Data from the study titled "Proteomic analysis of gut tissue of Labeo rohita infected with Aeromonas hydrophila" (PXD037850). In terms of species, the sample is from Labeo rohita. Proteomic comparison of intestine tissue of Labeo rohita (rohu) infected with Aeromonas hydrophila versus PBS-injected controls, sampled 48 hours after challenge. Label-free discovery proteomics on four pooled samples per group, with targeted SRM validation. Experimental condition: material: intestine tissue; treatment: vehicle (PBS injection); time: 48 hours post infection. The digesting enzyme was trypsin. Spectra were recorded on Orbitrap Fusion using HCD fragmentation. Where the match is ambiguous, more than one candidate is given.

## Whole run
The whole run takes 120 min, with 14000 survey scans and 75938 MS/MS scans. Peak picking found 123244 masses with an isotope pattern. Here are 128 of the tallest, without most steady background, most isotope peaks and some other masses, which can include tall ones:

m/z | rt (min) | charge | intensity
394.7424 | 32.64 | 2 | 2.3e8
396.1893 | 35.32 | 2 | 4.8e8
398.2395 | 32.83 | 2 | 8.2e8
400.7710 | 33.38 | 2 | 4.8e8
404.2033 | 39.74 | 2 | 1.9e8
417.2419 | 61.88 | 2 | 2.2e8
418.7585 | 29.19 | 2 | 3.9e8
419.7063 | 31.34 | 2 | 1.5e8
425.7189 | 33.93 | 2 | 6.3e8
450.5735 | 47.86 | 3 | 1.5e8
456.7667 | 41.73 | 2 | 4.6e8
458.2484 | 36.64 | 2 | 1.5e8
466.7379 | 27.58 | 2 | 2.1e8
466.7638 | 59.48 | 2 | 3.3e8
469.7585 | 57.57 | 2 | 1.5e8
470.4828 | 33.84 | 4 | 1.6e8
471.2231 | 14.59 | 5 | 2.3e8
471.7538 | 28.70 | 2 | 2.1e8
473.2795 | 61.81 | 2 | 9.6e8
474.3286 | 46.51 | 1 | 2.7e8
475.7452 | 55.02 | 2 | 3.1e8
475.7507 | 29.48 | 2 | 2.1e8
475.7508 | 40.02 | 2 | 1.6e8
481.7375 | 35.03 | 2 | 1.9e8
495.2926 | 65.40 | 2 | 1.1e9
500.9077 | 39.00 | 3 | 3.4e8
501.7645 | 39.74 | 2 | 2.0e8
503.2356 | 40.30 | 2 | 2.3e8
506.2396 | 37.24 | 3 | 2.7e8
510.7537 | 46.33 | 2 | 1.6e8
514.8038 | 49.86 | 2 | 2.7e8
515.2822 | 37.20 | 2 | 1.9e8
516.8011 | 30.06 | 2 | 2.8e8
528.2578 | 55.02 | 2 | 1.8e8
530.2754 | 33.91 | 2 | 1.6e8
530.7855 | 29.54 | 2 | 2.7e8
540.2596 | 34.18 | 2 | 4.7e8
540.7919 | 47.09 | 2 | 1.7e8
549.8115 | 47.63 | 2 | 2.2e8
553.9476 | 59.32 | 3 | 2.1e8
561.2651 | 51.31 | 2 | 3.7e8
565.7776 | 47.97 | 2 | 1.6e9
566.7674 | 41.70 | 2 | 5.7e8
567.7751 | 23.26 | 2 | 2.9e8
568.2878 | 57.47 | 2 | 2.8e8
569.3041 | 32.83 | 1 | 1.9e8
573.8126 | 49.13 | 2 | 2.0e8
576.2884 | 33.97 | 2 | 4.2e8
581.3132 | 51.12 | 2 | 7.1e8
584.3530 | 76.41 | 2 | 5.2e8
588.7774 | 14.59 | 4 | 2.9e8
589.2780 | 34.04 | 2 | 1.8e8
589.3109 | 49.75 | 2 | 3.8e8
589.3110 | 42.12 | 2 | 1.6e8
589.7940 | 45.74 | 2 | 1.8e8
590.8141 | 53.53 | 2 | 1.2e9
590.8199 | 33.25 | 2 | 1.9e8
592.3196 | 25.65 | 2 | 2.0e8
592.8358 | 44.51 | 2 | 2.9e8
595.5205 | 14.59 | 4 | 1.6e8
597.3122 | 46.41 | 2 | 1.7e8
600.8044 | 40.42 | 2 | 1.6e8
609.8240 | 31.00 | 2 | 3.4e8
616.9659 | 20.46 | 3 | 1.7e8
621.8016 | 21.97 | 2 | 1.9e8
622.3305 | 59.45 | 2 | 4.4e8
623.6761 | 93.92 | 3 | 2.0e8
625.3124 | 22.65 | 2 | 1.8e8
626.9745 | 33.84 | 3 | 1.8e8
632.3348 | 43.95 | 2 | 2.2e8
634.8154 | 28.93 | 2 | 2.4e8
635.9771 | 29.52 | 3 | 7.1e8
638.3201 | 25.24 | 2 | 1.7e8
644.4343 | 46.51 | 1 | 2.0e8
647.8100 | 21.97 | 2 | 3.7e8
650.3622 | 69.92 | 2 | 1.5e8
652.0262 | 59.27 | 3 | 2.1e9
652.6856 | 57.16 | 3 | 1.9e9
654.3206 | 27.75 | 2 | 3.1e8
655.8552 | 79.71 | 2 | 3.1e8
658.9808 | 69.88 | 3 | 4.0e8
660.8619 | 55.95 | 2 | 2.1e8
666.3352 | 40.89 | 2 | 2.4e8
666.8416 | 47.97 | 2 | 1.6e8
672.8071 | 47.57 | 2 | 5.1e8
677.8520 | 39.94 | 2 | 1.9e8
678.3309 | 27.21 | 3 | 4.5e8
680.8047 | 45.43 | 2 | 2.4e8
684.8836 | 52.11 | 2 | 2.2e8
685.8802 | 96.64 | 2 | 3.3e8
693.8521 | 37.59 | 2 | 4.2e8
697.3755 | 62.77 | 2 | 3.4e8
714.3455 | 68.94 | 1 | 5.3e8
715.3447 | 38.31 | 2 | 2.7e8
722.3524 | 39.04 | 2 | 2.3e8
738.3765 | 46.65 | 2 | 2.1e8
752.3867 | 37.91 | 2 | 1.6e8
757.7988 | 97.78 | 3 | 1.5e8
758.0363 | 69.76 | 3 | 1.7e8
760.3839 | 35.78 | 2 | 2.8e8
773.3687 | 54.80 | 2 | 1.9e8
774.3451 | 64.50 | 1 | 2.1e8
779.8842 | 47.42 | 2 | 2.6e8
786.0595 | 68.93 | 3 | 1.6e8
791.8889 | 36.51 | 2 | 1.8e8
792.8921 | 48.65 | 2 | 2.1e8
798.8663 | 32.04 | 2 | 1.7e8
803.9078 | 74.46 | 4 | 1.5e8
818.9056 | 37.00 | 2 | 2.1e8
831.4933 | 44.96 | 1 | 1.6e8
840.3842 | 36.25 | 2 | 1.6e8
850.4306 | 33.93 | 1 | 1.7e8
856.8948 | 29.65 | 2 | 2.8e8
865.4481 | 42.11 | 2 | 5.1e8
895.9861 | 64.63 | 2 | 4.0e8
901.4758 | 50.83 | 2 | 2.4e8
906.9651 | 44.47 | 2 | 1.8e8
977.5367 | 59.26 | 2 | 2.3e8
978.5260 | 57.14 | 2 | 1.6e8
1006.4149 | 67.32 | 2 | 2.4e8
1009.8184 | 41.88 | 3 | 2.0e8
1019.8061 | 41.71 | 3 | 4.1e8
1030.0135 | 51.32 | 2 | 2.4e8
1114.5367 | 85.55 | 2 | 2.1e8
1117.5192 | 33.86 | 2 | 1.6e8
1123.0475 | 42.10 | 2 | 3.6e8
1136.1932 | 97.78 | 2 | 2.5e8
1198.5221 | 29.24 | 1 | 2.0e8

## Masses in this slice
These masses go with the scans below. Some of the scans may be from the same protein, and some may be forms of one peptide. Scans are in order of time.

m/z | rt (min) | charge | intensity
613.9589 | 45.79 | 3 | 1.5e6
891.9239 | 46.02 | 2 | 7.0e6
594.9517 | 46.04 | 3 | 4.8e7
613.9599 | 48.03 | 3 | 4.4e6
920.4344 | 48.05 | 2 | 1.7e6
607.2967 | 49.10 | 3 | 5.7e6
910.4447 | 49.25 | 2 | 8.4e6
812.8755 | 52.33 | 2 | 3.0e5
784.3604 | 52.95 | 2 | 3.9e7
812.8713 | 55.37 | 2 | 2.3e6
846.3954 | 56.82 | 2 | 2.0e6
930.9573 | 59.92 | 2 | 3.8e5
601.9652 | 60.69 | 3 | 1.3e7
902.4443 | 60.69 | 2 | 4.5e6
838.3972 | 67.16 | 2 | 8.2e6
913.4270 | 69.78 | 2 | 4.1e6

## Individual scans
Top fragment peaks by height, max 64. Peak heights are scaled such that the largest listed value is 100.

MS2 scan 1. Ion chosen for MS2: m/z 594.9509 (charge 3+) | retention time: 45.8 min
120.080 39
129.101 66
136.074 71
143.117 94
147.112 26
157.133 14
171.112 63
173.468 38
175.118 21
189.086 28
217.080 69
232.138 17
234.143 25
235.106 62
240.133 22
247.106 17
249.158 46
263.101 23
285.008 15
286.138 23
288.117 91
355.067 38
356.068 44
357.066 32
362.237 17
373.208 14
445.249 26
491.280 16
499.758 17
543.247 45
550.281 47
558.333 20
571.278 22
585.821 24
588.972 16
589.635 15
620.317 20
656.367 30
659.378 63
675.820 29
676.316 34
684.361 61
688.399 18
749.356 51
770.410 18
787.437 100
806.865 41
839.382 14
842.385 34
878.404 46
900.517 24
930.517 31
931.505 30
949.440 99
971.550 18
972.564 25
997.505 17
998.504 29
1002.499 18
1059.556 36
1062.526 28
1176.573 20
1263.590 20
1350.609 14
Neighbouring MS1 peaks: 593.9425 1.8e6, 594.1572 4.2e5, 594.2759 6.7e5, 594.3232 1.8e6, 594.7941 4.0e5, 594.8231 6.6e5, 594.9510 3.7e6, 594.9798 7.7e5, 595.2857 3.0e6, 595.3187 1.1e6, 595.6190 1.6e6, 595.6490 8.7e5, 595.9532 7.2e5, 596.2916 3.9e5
Identified fragments:
- 120.08: F immonium
- 129.10: y1-H2O
- 143.12: a2
- 147.11: y1
- 171.11: b2
- 234.14: y2
- 286.14: b3
- 362.24: y3
- 491.28: y4
- 620.32: y5
- 675.82: y12++
- 676.32: y12++ 13C
- 749.36: y6
- 806.87: y14++
- 842.39: y15++
- 878.40: y7
- 949.44: y8
- 1062.53: y9
- 1176.57: y10
- 1263.59: y11
Sequence: VADFSSNLAEEEEKSK (prob. 99%)

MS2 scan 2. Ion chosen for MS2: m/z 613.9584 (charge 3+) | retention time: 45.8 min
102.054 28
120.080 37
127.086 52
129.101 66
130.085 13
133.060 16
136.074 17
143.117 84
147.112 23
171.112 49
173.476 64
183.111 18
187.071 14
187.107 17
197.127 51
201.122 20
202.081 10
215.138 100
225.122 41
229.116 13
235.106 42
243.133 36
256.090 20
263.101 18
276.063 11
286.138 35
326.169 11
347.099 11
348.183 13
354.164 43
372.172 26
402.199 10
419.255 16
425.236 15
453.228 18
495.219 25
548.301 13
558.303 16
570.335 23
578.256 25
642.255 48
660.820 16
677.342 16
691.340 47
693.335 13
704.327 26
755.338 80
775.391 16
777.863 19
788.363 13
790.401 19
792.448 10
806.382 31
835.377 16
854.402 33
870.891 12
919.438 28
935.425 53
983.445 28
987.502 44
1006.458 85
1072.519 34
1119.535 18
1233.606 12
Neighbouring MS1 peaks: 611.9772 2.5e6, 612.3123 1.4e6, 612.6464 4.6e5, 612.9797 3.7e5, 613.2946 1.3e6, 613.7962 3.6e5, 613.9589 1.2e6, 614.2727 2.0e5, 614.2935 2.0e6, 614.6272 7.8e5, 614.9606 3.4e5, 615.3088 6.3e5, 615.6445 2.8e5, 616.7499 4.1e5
Compared with scan 1, this peptide measures about 57.02 Da heavier. Shared peaks include scan 1's b2, b3 and y1. Moved by the same mass: that scan's y3 to 419.26, y4 to 548.30, y5 to 677.34, y6 to 806.38, y7 to 935.43.
Identified fragments:
- 102.05: E immonium
- 120.08: F immonium
- 129.10: y1-H2O
- 130.09: y1-NH3
- 143.12: a2
- 147.11: y1
- 171.11: b2
- 286.14: b3
- 402.20: internal EK[+57.0215]S
- 419.26: y3
- 495.22: y8-NH3++
- 548.30: y4
- 660.82: y11++
- 677.34: y5
- 704.33: y12++
- 777.86: y13++
- 788.36: y6-H2O
- 806.38: y6
- 835.38: y14++
- 870.89: y15++
- 935.43: y7
- 1006.46: y8
- 1119.54: y9
Sequence: VADFSSNLAEEEEK[+57.0215]SK (prob. 65%) / VADFSSNLAEEEE[+57.0215]KSK (prob. 10%)
Same sequence; the site is what is uncertain.

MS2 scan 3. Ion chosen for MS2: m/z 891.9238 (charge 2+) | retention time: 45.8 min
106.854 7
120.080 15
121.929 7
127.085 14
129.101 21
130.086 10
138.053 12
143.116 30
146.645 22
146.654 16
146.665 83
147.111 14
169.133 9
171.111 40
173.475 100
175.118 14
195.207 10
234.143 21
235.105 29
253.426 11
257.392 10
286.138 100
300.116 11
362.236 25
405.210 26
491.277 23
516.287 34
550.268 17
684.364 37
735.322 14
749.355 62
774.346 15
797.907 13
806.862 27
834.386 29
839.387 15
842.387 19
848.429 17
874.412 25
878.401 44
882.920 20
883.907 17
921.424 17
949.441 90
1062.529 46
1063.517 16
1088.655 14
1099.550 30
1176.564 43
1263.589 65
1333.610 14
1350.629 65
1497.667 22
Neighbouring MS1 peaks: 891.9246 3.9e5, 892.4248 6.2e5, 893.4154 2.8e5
The same neutral mass as scan 1, in a different charge state and at about the same time. Shared peaks include scan 1's y6, y7, y8, y9, y10, y11, y14++ and y15++.
Identified fragments:
- 120.08: F immonium
- 129.10: y1-H2O
- 130.09: y1-NH3
- 143.12: a2
- 147.11: y1
- 171.11: b2
- 234.14: y2
- 235.11: internal FS
- 286.14: b3
- 362.24: y3
- 491.28: y4
- 749.36: y6
- 806.86: y14++
- 834.39: b8
- 842.39: y15++
- 878.40: y7
- 882.92: precursor-H2O++
- 949.44: y8
- 1062.53: y9
- 1176.56: y10
- 1263.59: y11
- 1333.61: y12-NH3
- 1350.63: y12
Sequence: VADFSSNLAEEEEKSK (prob. 99%)

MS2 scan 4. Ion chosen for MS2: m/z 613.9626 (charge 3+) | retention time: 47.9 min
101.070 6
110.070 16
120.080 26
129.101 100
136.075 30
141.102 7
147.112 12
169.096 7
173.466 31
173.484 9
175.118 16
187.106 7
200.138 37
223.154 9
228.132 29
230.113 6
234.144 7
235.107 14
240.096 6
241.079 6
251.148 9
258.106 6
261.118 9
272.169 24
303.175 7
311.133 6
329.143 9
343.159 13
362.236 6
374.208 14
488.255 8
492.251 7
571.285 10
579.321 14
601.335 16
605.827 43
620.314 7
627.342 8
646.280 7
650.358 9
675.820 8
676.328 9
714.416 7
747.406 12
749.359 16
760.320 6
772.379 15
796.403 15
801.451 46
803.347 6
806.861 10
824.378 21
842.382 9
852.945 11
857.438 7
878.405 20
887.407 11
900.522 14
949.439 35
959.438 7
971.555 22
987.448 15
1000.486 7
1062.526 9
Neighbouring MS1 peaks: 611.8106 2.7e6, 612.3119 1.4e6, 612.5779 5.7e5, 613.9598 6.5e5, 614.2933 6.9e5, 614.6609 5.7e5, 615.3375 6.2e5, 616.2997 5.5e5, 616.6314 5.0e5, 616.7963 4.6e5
Compared with scan 3, this peptide measures about 57.03 Da heavier. Shared peaks include scan 3's y2, y3, y6, y7, y8, y9, y14++ and y15++.
Identified fragments:
- 120.08: F immonium
- 129.10: a1
- 147.11: y1
- 200.14: a2
- 228.13: b2
- 234.14: y2
- 343.16: b3
- 362.24: y3
- 620.31: y5
- 646.28: b6-H2O
- 675.82: y12++
- 749.36: y6
- 760.32: b7-H2O
- 806.86: y14++
- 842.38: y15++
- 878.41: y7
- 949.44: y8
- 1062.53: y9
Sequence: [+57.0215]-VADFSSNLAEEEEKSK (prob. 85%)

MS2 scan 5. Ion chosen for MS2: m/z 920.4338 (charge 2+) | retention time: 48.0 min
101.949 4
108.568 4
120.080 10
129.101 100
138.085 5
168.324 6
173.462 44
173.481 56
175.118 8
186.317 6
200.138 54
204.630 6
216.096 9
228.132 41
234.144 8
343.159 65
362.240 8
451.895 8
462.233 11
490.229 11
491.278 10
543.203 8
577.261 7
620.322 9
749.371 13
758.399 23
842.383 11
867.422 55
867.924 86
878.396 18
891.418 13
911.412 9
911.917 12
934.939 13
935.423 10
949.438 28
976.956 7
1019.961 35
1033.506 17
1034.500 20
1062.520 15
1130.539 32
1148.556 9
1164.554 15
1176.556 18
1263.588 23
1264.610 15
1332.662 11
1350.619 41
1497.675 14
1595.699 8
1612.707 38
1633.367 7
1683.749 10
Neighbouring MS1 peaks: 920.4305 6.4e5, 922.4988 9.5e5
Same neutral mass as scan 4, in a different charge state and at about the same time. Recurring here: scan 4's y2, y3, y5, y6, y7, y8, y9 and y15++.
Identified fragments:
- 120.08: F immonium
- 129.10: a1
- 200.14: a2
- 228.13: b2
- 234.14: y2
- 343.16: b3
- 362.24: y3
- 462.23: a4
- 490.23: b4
- 491.28: y4
- 577.26: b5
- 620.32: y5
- 749.37: y6
- 842.38: y15++
- 878.40: y7
- 891.42: b8
- 911.41: precursor-H2O++
- 911.92: precursor-NH3++
- 949.44: y8
- 1062.52: y9
- 1176.56: y10
- 1263.59: y11
- 1350.62: y12
- 1497.68: y13
- 1595.70: y14-NH3
- 1612.71: y14
- 1683.75: y15
Sequence: [+57.0215]-VADFSSNLAEEEEKSK (prob. 85%)

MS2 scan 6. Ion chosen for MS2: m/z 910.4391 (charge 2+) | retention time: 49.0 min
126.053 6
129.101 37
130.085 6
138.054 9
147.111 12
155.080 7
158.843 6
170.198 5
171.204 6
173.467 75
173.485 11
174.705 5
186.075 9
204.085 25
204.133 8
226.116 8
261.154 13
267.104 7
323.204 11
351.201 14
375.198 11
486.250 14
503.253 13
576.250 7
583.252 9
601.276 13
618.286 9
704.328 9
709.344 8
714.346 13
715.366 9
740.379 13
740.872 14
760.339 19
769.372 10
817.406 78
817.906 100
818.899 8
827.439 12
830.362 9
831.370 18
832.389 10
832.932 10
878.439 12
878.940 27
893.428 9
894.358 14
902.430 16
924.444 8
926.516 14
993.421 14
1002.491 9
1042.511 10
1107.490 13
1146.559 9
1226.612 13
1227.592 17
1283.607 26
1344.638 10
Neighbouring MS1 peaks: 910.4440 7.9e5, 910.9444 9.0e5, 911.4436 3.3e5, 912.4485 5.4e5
Identified fragments:
- 129.10: y1-H2O
- 130.09: y1-NH3
- 147.11: y1
- 261.15: y2
- 375.20: y3
- 486.25: b4
- 503.25: y4
- 601.28: b5
- 618.29: y5
- 714.35: b12-H2O++
- 827.44: b7
- 830.36: y7-CH4SO
- 878.44: precursor-CH4SO++
- 894.36: y7
- 926.52: b8
- 993.42: y8
- 1042.51: y9-CH4SO
Sequence: KLEDDILVM[+15.9949]EDQNNK (prob. 99%)

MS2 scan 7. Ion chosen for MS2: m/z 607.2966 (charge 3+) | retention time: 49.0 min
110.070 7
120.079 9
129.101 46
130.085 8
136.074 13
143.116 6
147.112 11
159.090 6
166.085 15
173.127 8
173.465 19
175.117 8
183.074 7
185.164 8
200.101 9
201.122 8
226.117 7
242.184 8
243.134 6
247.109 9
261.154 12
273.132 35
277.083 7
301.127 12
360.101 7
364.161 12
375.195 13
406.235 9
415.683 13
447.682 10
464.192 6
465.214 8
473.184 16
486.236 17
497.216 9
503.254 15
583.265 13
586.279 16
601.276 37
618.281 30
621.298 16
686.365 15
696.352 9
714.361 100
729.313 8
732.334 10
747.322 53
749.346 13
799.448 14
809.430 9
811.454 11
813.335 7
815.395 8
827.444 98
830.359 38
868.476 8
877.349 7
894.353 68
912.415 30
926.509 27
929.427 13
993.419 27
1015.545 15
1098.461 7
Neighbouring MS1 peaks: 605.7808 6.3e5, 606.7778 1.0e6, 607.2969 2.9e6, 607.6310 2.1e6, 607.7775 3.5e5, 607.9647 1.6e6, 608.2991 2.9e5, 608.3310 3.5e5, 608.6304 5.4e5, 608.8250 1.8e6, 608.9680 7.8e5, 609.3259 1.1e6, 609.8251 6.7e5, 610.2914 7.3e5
Same neutral mass as scan 6, in a different charge state and at about the same time. Shared peaks include scan 6's b8, y1, y2, y3, y4, y5, y7 and y8.
Identified fragments:
- 129.10: y1-H2O
- 130.09: y1-NH3
- 147.11: y1
- 242.18: b2
- 243.13: internal LE
- 247.11: internal VM[+15.9949]
- 261.15: y2
- 277.08: internal M[+15.9949]E
- 301.13: y5-NH3++
- 360.10: internal EDD
- 375.20: y3
- 415.68: y7-CH4SO++
- 447.68: y7++
- 465.21: y8-CH4SO++
- 473.18: internal LEDD
- 497.22: y8++
- 503.25: y4
- 583.27: b5-H2O
- 601.28: b5
- 618.28: y5
- 686.37: a6
- 696.35: b6-H2O
- 714.36: b6
- 729.31: y6-H2O
- 747.32: y6
- 799.45: a7
- 809.43: b7-H2O
- 827.44: b7
- 830.36: y7-CH4SO
- 894.35: y7
- 926.51: b8
- 929.43: y8-CH4SO
- 993.42: y8
Sequence: KLEDDILVM[+15.9949]EDQNNK (prob. 99%)

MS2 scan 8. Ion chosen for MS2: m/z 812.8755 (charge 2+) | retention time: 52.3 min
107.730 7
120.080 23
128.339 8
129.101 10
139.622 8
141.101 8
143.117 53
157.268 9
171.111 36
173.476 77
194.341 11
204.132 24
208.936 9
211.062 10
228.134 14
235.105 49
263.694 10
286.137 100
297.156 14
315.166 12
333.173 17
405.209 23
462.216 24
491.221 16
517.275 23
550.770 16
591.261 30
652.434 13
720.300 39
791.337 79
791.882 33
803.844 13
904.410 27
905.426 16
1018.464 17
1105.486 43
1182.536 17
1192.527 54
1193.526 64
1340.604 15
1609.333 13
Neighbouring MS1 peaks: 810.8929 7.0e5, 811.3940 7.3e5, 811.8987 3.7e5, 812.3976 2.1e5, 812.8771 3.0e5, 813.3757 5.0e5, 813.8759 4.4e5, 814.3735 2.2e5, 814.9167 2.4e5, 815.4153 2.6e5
Identified fragments:
- 120.08: F immonium
- 129.10: y1-H2O
- 143.12: a2
- 171.11: b2
- 228.13: internal NL
- 235.11: internal FS
- 286.14: b3
- 315.17: y2-H2O
- 333.17: y2
- 462.22: y3
- 591.26: y4
- 720.30: y5
- 791.34: y6
- 803.84: precursor-H2O++
- 904.41: y7
- 905.43: b9
- 1018.46: y8
- 1105.49: y9
- 1192.53: y10
- 1193.53: y10 13C
Sequence: VADFSSNLAEEEE[+57.0215]K (prob. 30%) / VADFSSNLAEEEEK[+57.0215] (prob. 10%)
Same sequence; the site is what is uncertain.

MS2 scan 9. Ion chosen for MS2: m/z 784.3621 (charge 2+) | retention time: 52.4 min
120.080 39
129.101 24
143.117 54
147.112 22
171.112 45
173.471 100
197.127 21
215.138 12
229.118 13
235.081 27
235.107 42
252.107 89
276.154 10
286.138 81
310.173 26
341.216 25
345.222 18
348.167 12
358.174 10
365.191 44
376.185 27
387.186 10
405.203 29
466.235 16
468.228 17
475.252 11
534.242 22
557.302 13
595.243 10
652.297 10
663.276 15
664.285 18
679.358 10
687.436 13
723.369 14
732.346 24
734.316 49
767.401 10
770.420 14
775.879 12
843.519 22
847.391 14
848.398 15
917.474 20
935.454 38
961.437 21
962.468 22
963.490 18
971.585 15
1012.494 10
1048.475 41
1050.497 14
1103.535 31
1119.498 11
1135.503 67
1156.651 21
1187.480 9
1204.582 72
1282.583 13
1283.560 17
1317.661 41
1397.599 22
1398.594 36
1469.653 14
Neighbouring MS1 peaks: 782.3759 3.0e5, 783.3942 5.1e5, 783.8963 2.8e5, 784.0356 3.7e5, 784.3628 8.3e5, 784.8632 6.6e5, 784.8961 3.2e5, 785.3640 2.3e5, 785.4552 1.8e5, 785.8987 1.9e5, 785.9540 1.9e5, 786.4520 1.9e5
Against scan 1, the neutral mass is about 215.12 Da lighter. Recurring here: that scan's b2, b3 and y1. Shifted by that mass: scan 1's y4 to 276.15 (y2 here), y6 to 534.24 (y4 here), y7 to 663.28 (y5 here), y8 to 734.32 (y6 here), y9 to 847.39 (y7 here).
Identified fragments:
- 120.08: F immonium
- 129.10: y1-H2O
- 143.12: a2
- 147.11: y1
- 171.11: b2
- 276.15: y2
- 286.14: b3
- 387.19: y3-H2O
- 534.24: y4
- 663.28: y5
- 734.32: y6
- 847.39: y7
- 848.40: y7 13C
- 961.44: y8
- 1048.48: y9
- 1135.50: y10
- 1282.58: y11
- 1397.60: y12
- 1398.59: y12 13C
Sequence: VADFSSNLAEEEEK (prob. 99%)
Probably co-isolated: NHLTGEFGGVPDVAR (2+), giving b2 252.11, y3 345.22, b3 365.19, b4 466.24, y5 557.30, b6 652.30, y9 917.47, y11 1103.54, y12 1204.58

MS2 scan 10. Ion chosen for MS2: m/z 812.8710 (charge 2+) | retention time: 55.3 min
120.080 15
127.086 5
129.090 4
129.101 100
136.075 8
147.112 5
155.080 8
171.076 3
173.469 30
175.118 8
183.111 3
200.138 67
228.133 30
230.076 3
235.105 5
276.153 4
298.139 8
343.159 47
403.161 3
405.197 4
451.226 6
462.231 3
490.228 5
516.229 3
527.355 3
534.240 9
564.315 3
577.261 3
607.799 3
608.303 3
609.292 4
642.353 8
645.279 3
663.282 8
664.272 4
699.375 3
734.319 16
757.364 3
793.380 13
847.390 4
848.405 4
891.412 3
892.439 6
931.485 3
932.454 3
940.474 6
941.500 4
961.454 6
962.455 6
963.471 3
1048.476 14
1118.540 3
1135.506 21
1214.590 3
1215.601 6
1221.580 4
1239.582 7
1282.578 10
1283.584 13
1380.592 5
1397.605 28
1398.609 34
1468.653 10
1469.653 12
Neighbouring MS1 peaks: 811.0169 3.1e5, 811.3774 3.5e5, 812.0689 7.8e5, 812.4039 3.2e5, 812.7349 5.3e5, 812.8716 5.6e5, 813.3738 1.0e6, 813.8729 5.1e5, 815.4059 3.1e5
Relative to scan 9, this peptide measures about 57.02 Da heavier. The peaks in common include scan 9's y5, y6, y7, y8, y9, y10, y11 and y12. Shifted by that mass: scan 9's b2 to 228.13, b3 to 343.16.
Identified fragments:
- 120.08: F immonium
- 129.10: a1
- 147.11: y1
- 200.14: a2
- 228.13: b2
- 235.11: internal FS
- 276.15: y2
- 343.16: b3
- 405.20: y3
- 462.23: a4
- 490.23: b4
- 516.23: y4-H2O
- 534.24: y4
- 577.26: b5
- 645.28: y5-H2O
- 663.28: y5
- 734.32: y6
- 847.39: y7
- 891.41: b8
- 961.45: y8
- 962.46: b9
- 1048.48: y9
- 1135.51: y10
- 1282.58: y11
- 1283.58: y11 13C
- 1380.59: y12-NH3
- 1397.61: y12
- 1398.61: y12 13C
- 1468.65: y13
- 1469.65: y13 13C
Sequence: [+57.0215]-VADFSSNLAEEEEK (prob. 85%)

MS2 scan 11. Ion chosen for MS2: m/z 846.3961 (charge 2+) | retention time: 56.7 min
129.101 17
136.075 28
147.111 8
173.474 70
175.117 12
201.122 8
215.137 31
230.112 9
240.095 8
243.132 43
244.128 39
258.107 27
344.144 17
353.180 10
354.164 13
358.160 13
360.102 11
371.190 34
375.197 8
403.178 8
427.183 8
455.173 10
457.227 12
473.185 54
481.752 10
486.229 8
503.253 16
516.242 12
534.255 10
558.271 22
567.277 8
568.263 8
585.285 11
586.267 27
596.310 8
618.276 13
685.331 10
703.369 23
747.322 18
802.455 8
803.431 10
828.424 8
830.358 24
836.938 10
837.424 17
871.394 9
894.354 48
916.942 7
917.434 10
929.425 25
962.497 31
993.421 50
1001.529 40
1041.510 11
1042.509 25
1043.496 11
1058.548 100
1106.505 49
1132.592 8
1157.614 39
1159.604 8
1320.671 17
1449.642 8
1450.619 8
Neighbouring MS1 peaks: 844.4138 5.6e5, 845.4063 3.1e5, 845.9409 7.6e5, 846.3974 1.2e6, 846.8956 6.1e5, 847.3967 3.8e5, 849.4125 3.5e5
Relative to scan 6, the neutral mass is about 128.09 Da lighter. The peaks in common include scan 6's y1, y3, y4, y5, y7 and y8. Moved by the same mass: scan 6's b4 to 358.16 (b3 here), b5 to 473.19 (b4 here).
Identified fragments:
- 129.10: y1-H2O
- 147.11: y1
- 215.14: a2
- 243.13: b2
- 244.13: y2-NH3
- 344.14: internal DDI
- 358.16: b3
- 360.10: internal EDD
- 375.20: y3
- 455.17: b4-H2O
- 457.23: internal DDIL
- 473.19: b4
- 486.23: y4-NH3
- 503.25: y4
- 558.27: a5
- 568.26: b5-H2O
- 586.27: b5
- 618.28: y5
- 747.32: y6
- 830.36: y7-CH4SO
- 894.35: y7
- 929.43: y8-CH4SO
- 993.42: y8
- 1042.51: y9-CH4SO
- 1106.51: y9
- 1449.64: y12
Sequence: LEDDILVM[+15.9949]EDQNNK (prob. 99%)
Probably co-isolated: QELYVGPTQTSVNVR (2+), giving y1 175.12, b2 258.11, b3 371.19, b4 534.26, y7 803.43, y9 1001.53, y10 1058.55, y11 1157.61, y12 1320.67

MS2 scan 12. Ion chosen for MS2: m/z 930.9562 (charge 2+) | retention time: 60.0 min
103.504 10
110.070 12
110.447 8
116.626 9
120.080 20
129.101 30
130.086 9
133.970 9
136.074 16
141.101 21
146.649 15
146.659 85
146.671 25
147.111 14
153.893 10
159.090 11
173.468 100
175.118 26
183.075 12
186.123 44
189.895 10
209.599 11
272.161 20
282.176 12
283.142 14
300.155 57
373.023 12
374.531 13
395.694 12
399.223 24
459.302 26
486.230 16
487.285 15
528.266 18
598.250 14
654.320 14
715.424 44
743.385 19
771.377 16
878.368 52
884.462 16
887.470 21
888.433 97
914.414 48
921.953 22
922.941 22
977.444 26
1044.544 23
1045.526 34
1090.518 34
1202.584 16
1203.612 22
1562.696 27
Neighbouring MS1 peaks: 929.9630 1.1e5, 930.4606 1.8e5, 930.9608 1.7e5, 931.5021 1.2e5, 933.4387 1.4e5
Identified fragments:
- 129.10: y1-H2O
- 130.09: y1-NH3
- 147.11: y1
- 186.12: b1
- 282.18: b2-NH3
- 486.23: y4-NH3
- 771.38: b6
- 878.37: y7
- 884.46: b7
- 921.95: precursor-H2O++
- 977.44: y8
- 1090.52: y9
- 1203.61: y10
- 1562.70: y13
Sequence: [+57.0215]-KLEDDILVMEDQNNK (prob. 60%) / K[+57.0215]LEDDILVMEDQNNK (prob. 25%)
Same sequence; the site is what is uncertain.

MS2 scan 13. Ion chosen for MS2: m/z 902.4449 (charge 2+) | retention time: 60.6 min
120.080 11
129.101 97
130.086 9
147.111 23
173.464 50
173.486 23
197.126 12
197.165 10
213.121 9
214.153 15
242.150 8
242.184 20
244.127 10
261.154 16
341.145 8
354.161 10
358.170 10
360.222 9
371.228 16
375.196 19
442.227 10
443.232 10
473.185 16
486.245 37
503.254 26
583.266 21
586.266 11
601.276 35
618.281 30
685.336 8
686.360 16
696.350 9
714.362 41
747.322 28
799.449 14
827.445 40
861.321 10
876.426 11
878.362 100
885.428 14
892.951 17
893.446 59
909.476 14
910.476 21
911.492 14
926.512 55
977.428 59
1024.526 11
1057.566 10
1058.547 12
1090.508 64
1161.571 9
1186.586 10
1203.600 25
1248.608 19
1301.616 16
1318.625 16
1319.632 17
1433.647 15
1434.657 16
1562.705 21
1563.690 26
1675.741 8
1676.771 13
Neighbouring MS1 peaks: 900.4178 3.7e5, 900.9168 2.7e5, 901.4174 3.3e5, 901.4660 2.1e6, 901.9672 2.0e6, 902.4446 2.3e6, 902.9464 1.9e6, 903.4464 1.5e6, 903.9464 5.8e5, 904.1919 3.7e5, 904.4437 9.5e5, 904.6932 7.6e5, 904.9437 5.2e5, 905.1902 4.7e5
Relative to scan 6, the neutral mass is about 15.99 Da lighter. Shared peaks include scan 6's b5, b7, b8, y1, y2, y3, y4 and y5. Shifted by that mass: that scan's y7 to 878.36, y8 to 977.43.
Identified fragments:
- 129.10: y1-H2O
- 130.09: y1-NH3
- 147.11: y1
- 242.18: b2
- 244.13: y2-NH3
- 261.15: y2
- 358.17: y3-NH3
- 371.23: b3
- 375.20: y3
- 473.19: internal LEDD
- 503.25: y4
- 583.27: b5-H2O
- 601.28: b5
- 618.28: y5
- 696.35: b6-H2O
- 714.36: b6
- 747.32: y6
- 799.45: a7
- 827.45: b7
- 878.36: y7
- 926.51: b8
- 977.43: y8
- 1090.51: y9
- 1186.59: b10
- 1203.60: y10
- 1301.62: b11
- 1318.63: y11
- 1319.63: y11 13C
- 1433.65: y12
- 1434.66: y12 13C
- 1562.71: y13
Sequence: KLEDDILVMEDQNNK (prob. 99%)
Probably co-isolated: QIEAISHNPSFAFNVK (2+), giving b2 242.15, y3 360.22, b4 442.23, b8 893.45, y8 909.48

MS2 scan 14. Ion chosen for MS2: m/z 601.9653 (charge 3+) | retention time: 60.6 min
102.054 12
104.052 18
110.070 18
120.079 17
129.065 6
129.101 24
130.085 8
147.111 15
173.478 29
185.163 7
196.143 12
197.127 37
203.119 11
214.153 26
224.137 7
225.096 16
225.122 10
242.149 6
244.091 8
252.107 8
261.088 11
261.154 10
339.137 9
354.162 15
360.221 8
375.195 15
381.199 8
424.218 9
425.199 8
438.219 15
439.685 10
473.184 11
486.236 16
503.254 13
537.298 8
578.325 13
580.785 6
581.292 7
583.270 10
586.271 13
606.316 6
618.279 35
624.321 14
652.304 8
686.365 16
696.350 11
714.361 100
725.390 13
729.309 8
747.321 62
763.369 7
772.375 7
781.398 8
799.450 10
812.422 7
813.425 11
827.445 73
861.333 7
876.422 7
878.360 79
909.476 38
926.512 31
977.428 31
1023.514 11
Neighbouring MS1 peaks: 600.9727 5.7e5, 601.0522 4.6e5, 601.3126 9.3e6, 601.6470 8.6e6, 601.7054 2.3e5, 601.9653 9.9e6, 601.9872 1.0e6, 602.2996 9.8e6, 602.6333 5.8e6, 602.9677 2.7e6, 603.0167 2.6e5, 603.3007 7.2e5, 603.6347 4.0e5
Same neutral mass as scan 13, at another charge and at about the same time. The peaks in common include that scan's y1, y2, y3, y4, y5, y6, y7 and y8.
Identified fragments:
- 102.05: E immonium
- 104.05: M immonium
- 129.10: y1-H2O
- 130.09: y1-NH3
- 147.11: y1
- 244.09: internal DQ
- 261.09: internal ME
- 261.15: y2
- 375.20: y3
- 439.69: y7++
- 473.18: internal LEDD
- 503.25: y4
- 583.27: b5-H2O
- 618.28: y5
- 686.37: a6
- 696.35: b6-H2O
- 714.36: b6
- 729.31: y6-H2O
- 747.32: y6
- 799.45: a7
- 827.45: b7
- 861.33: y7-NH3
- 878.36: y7
- 926.51: b8
- 977.43: y8
Sequence: KLEDDILVMEDQNNK (prob. 99%)
Probably co-isolated: QIEAISHNPSFAFNVK (3+), giving b2 242.15, y3 360.22, y5 578.33, y6 725.39, y7 812.42, y8 909.48, y9 1023.51

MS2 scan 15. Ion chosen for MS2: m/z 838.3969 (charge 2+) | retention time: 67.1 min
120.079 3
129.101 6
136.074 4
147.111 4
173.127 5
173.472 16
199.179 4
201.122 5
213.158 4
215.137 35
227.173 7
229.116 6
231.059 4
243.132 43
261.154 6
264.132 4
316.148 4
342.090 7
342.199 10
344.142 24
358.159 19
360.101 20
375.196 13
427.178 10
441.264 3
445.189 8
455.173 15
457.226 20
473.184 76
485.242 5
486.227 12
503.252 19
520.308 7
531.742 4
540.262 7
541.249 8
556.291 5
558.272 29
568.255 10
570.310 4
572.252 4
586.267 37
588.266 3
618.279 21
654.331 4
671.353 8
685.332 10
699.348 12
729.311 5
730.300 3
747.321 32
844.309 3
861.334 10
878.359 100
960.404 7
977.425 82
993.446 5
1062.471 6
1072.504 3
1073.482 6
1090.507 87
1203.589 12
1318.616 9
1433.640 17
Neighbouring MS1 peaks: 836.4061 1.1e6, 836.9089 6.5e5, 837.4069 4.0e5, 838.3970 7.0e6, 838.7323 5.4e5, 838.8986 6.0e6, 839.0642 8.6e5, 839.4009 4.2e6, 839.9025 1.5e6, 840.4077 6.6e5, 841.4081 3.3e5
Against scan 11, the neutral mass is about 16.00 Da lighter. The peaks in common include that scan's b3, b4, b5, y1, y3, y4, y5 and y6. Shifted by that mass: scan 11's y7 to 878.36, y8 to 977.43, y9 to 1090.51, y12 to 1433.64.
Identified fragments:
- 129.10: y1-H2O
- 147.11: y1
- 199.18: internal IL-CO
- 201.12: internal DI-CO
- 213.16: internal LV
- 215.14: a2
- 227.17: internal IL
- 229.12: internal DI
- 231.06: internal DD
- 243.13: b2
- 261.15: y2
- 342.09: internal EDD-H2O
- 342.20: internal DIL
- 344.14: internal DDI
- 358.16: b3
- 360.10: internal EDD
- 375.20: y3
- 441.26: internal DILV
- 445.19: a4
- 455.17: b4-H2O
- 457.23: internal DDIL
- 473.18: b4
- 485.24: y4-H2O
- 486.23: y4-NH3
- 503.25: y4
- 558.27: a5
- 568.26: b5-H2O
- 586.27: b5
- 618.28: y5
- 671.35: a6
- 699.35: b6
- 729.31: y6-H2O
- 730.30: y6-NH3
- 747.32: y6
- 861.33: y7-NH3
- 878.36: y7
- 960.40: y8-NH3
- 977.43: y8
- 1072.50: y9-H2O
- 1073.48: y9-NH3
- 1090.51: y9
- 1203.59: y10
- 1318.62: y11
- 1433.64: y12
Sequence: LEDDILVMEDQNNK (prob. 99%)

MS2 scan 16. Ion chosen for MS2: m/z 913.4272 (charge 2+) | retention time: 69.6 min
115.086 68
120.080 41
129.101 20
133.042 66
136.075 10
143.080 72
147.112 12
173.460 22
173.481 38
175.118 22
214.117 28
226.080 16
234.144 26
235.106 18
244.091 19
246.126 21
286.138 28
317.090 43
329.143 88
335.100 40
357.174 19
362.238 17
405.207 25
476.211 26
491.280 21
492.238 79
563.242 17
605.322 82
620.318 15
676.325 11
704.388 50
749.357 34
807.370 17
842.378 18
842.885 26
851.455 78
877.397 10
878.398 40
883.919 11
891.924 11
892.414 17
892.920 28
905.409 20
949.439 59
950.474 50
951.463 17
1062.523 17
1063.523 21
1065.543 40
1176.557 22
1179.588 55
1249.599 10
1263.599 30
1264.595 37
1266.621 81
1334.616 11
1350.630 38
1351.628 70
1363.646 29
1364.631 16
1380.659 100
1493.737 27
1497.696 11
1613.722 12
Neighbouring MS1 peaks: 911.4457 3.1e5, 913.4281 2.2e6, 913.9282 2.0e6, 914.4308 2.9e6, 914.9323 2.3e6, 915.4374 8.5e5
Compared with scan 5, the neutral mass is about 14.01 Da lighter. Recurring here: scan 5's y7, y8, y9, y10, y11, y12, y13 and y15++. Shifted by that mass: that scan's b2 to 214.12, b3 to 329.14, b4 to 476.21, b5 to 563.24, b8 to 877.40.
Identified fragments:
- 115.09: a1
- 120.08: F immonium
- 129.10: y1-H2O
- 143.08: b1
- 147.11: y1
- 214.12: b2
- 234.14: y2
- 329.14: b3
- 362.24: y3
- 476.21: b4
- 491.28: y4
- 563.24: b5
- 620.32: y5
- 749.36: y6
- 842.38: y15++
- 842.89: y15++ 13C
- 877.40: b8
- 878.40: y7
- 949.44: y8
- 1062.52: y9
- 1063.52: y9 13C
- 1176.56: y10
- 1263.60: y11
- 1264.60: y11 13C
- 1350.63: y12
- 1497.70: y13
Sequence: [+43.0058]-VADFSSNLAEEEEKSK (prob. 90%)

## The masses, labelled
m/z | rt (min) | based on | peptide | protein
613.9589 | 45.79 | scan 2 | VADFSSNLAEEEEK[+57.0215]SK (uncertain) | Myosin-11-like isoform X1 (A0A498NNZ3), if the peptide is right
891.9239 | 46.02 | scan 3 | VADFSSNLAEEEEKSK | Myosin-11-like isoform X1 (A0A498NNZ3)
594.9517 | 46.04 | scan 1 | VADFSSNLAEEEEKSK | Myosin-11-like isoform X1 (A0A498NNZ3)
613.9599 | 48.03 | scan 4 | [+57.0215]-VADFSSNLAEEEEKSK | Myosin-11-like isoform X1 (A0A498NNZ3)
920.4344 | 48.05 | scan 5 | [+57.0215]-VADFSSNLAEEEEKSK | Myosin-11-like isoform X1 (A0A498NNZ3)
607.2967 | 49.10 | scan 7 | KLEDDILVM[+15.9949]EDQNNK | Myosin-11-like isoform X1 (A0A498NNZ3)
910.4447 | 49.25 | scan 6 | KLEDDILVM[+15.9949]EDQNNK | Myosin-11-like isoform X1 (A0A498NNZ3)
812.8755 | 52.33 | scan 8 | VADFSSNLAEEEE[+57.0215]K (only a guess) | Myosin-11-like isoform X1 (A0A498NNZ3), if the peptide is right
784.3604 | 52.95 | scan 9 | VADFSSNLAEEEEK | Myosin-11-like isoform X1 (A0A498NNZ3)
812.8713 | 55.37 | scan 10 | [+57.0215]-VADFSSNLAEEEEK | Myosin-11-like isoform X1 (A0A498NNZ3)
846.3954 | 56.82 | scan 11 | LEDDILVM[+15.9949]EDQNNK | Myosin-11-like isoform X1 (A0A498NNZ3)
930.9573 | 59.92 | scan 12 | [+57.0215]-KLEDDILVMEDQNNK (site uncertain) | Myosin-11-like isoform X1 (A0A498NNZ3)
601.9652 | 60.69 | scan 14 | KLEDDILVMEDQNNK | Myosin-11-like isoform X1 (A0A498NNZ3)
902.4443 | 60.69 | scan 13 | KLEDDILVMEDQNNK | Myosin-11-like isoform X1 (A0A498NNZ3)
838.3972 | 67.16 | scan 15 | LEDDILVMEDQNNK | Myosin-11-like isoform X1 (A0A498NNZ3)
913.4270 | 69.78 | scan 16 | [+43.0058]-VADFSSNLAEEEEKSK | Myosin-11-like isoform X1 (A0A498NNZ3)

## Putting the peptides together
- Scans 1, 3, 4, 5, 6, 7, 9, 10, 11, 12, 13, 14, 15 and 16: 4 peptides of Myosin-11-like isoform X1 (ROHU_015601, A0A498NNZ3). These scans cover residues 858-872 and 884-899 of its 1816 residues. Scans 2 and 8 may belong here too.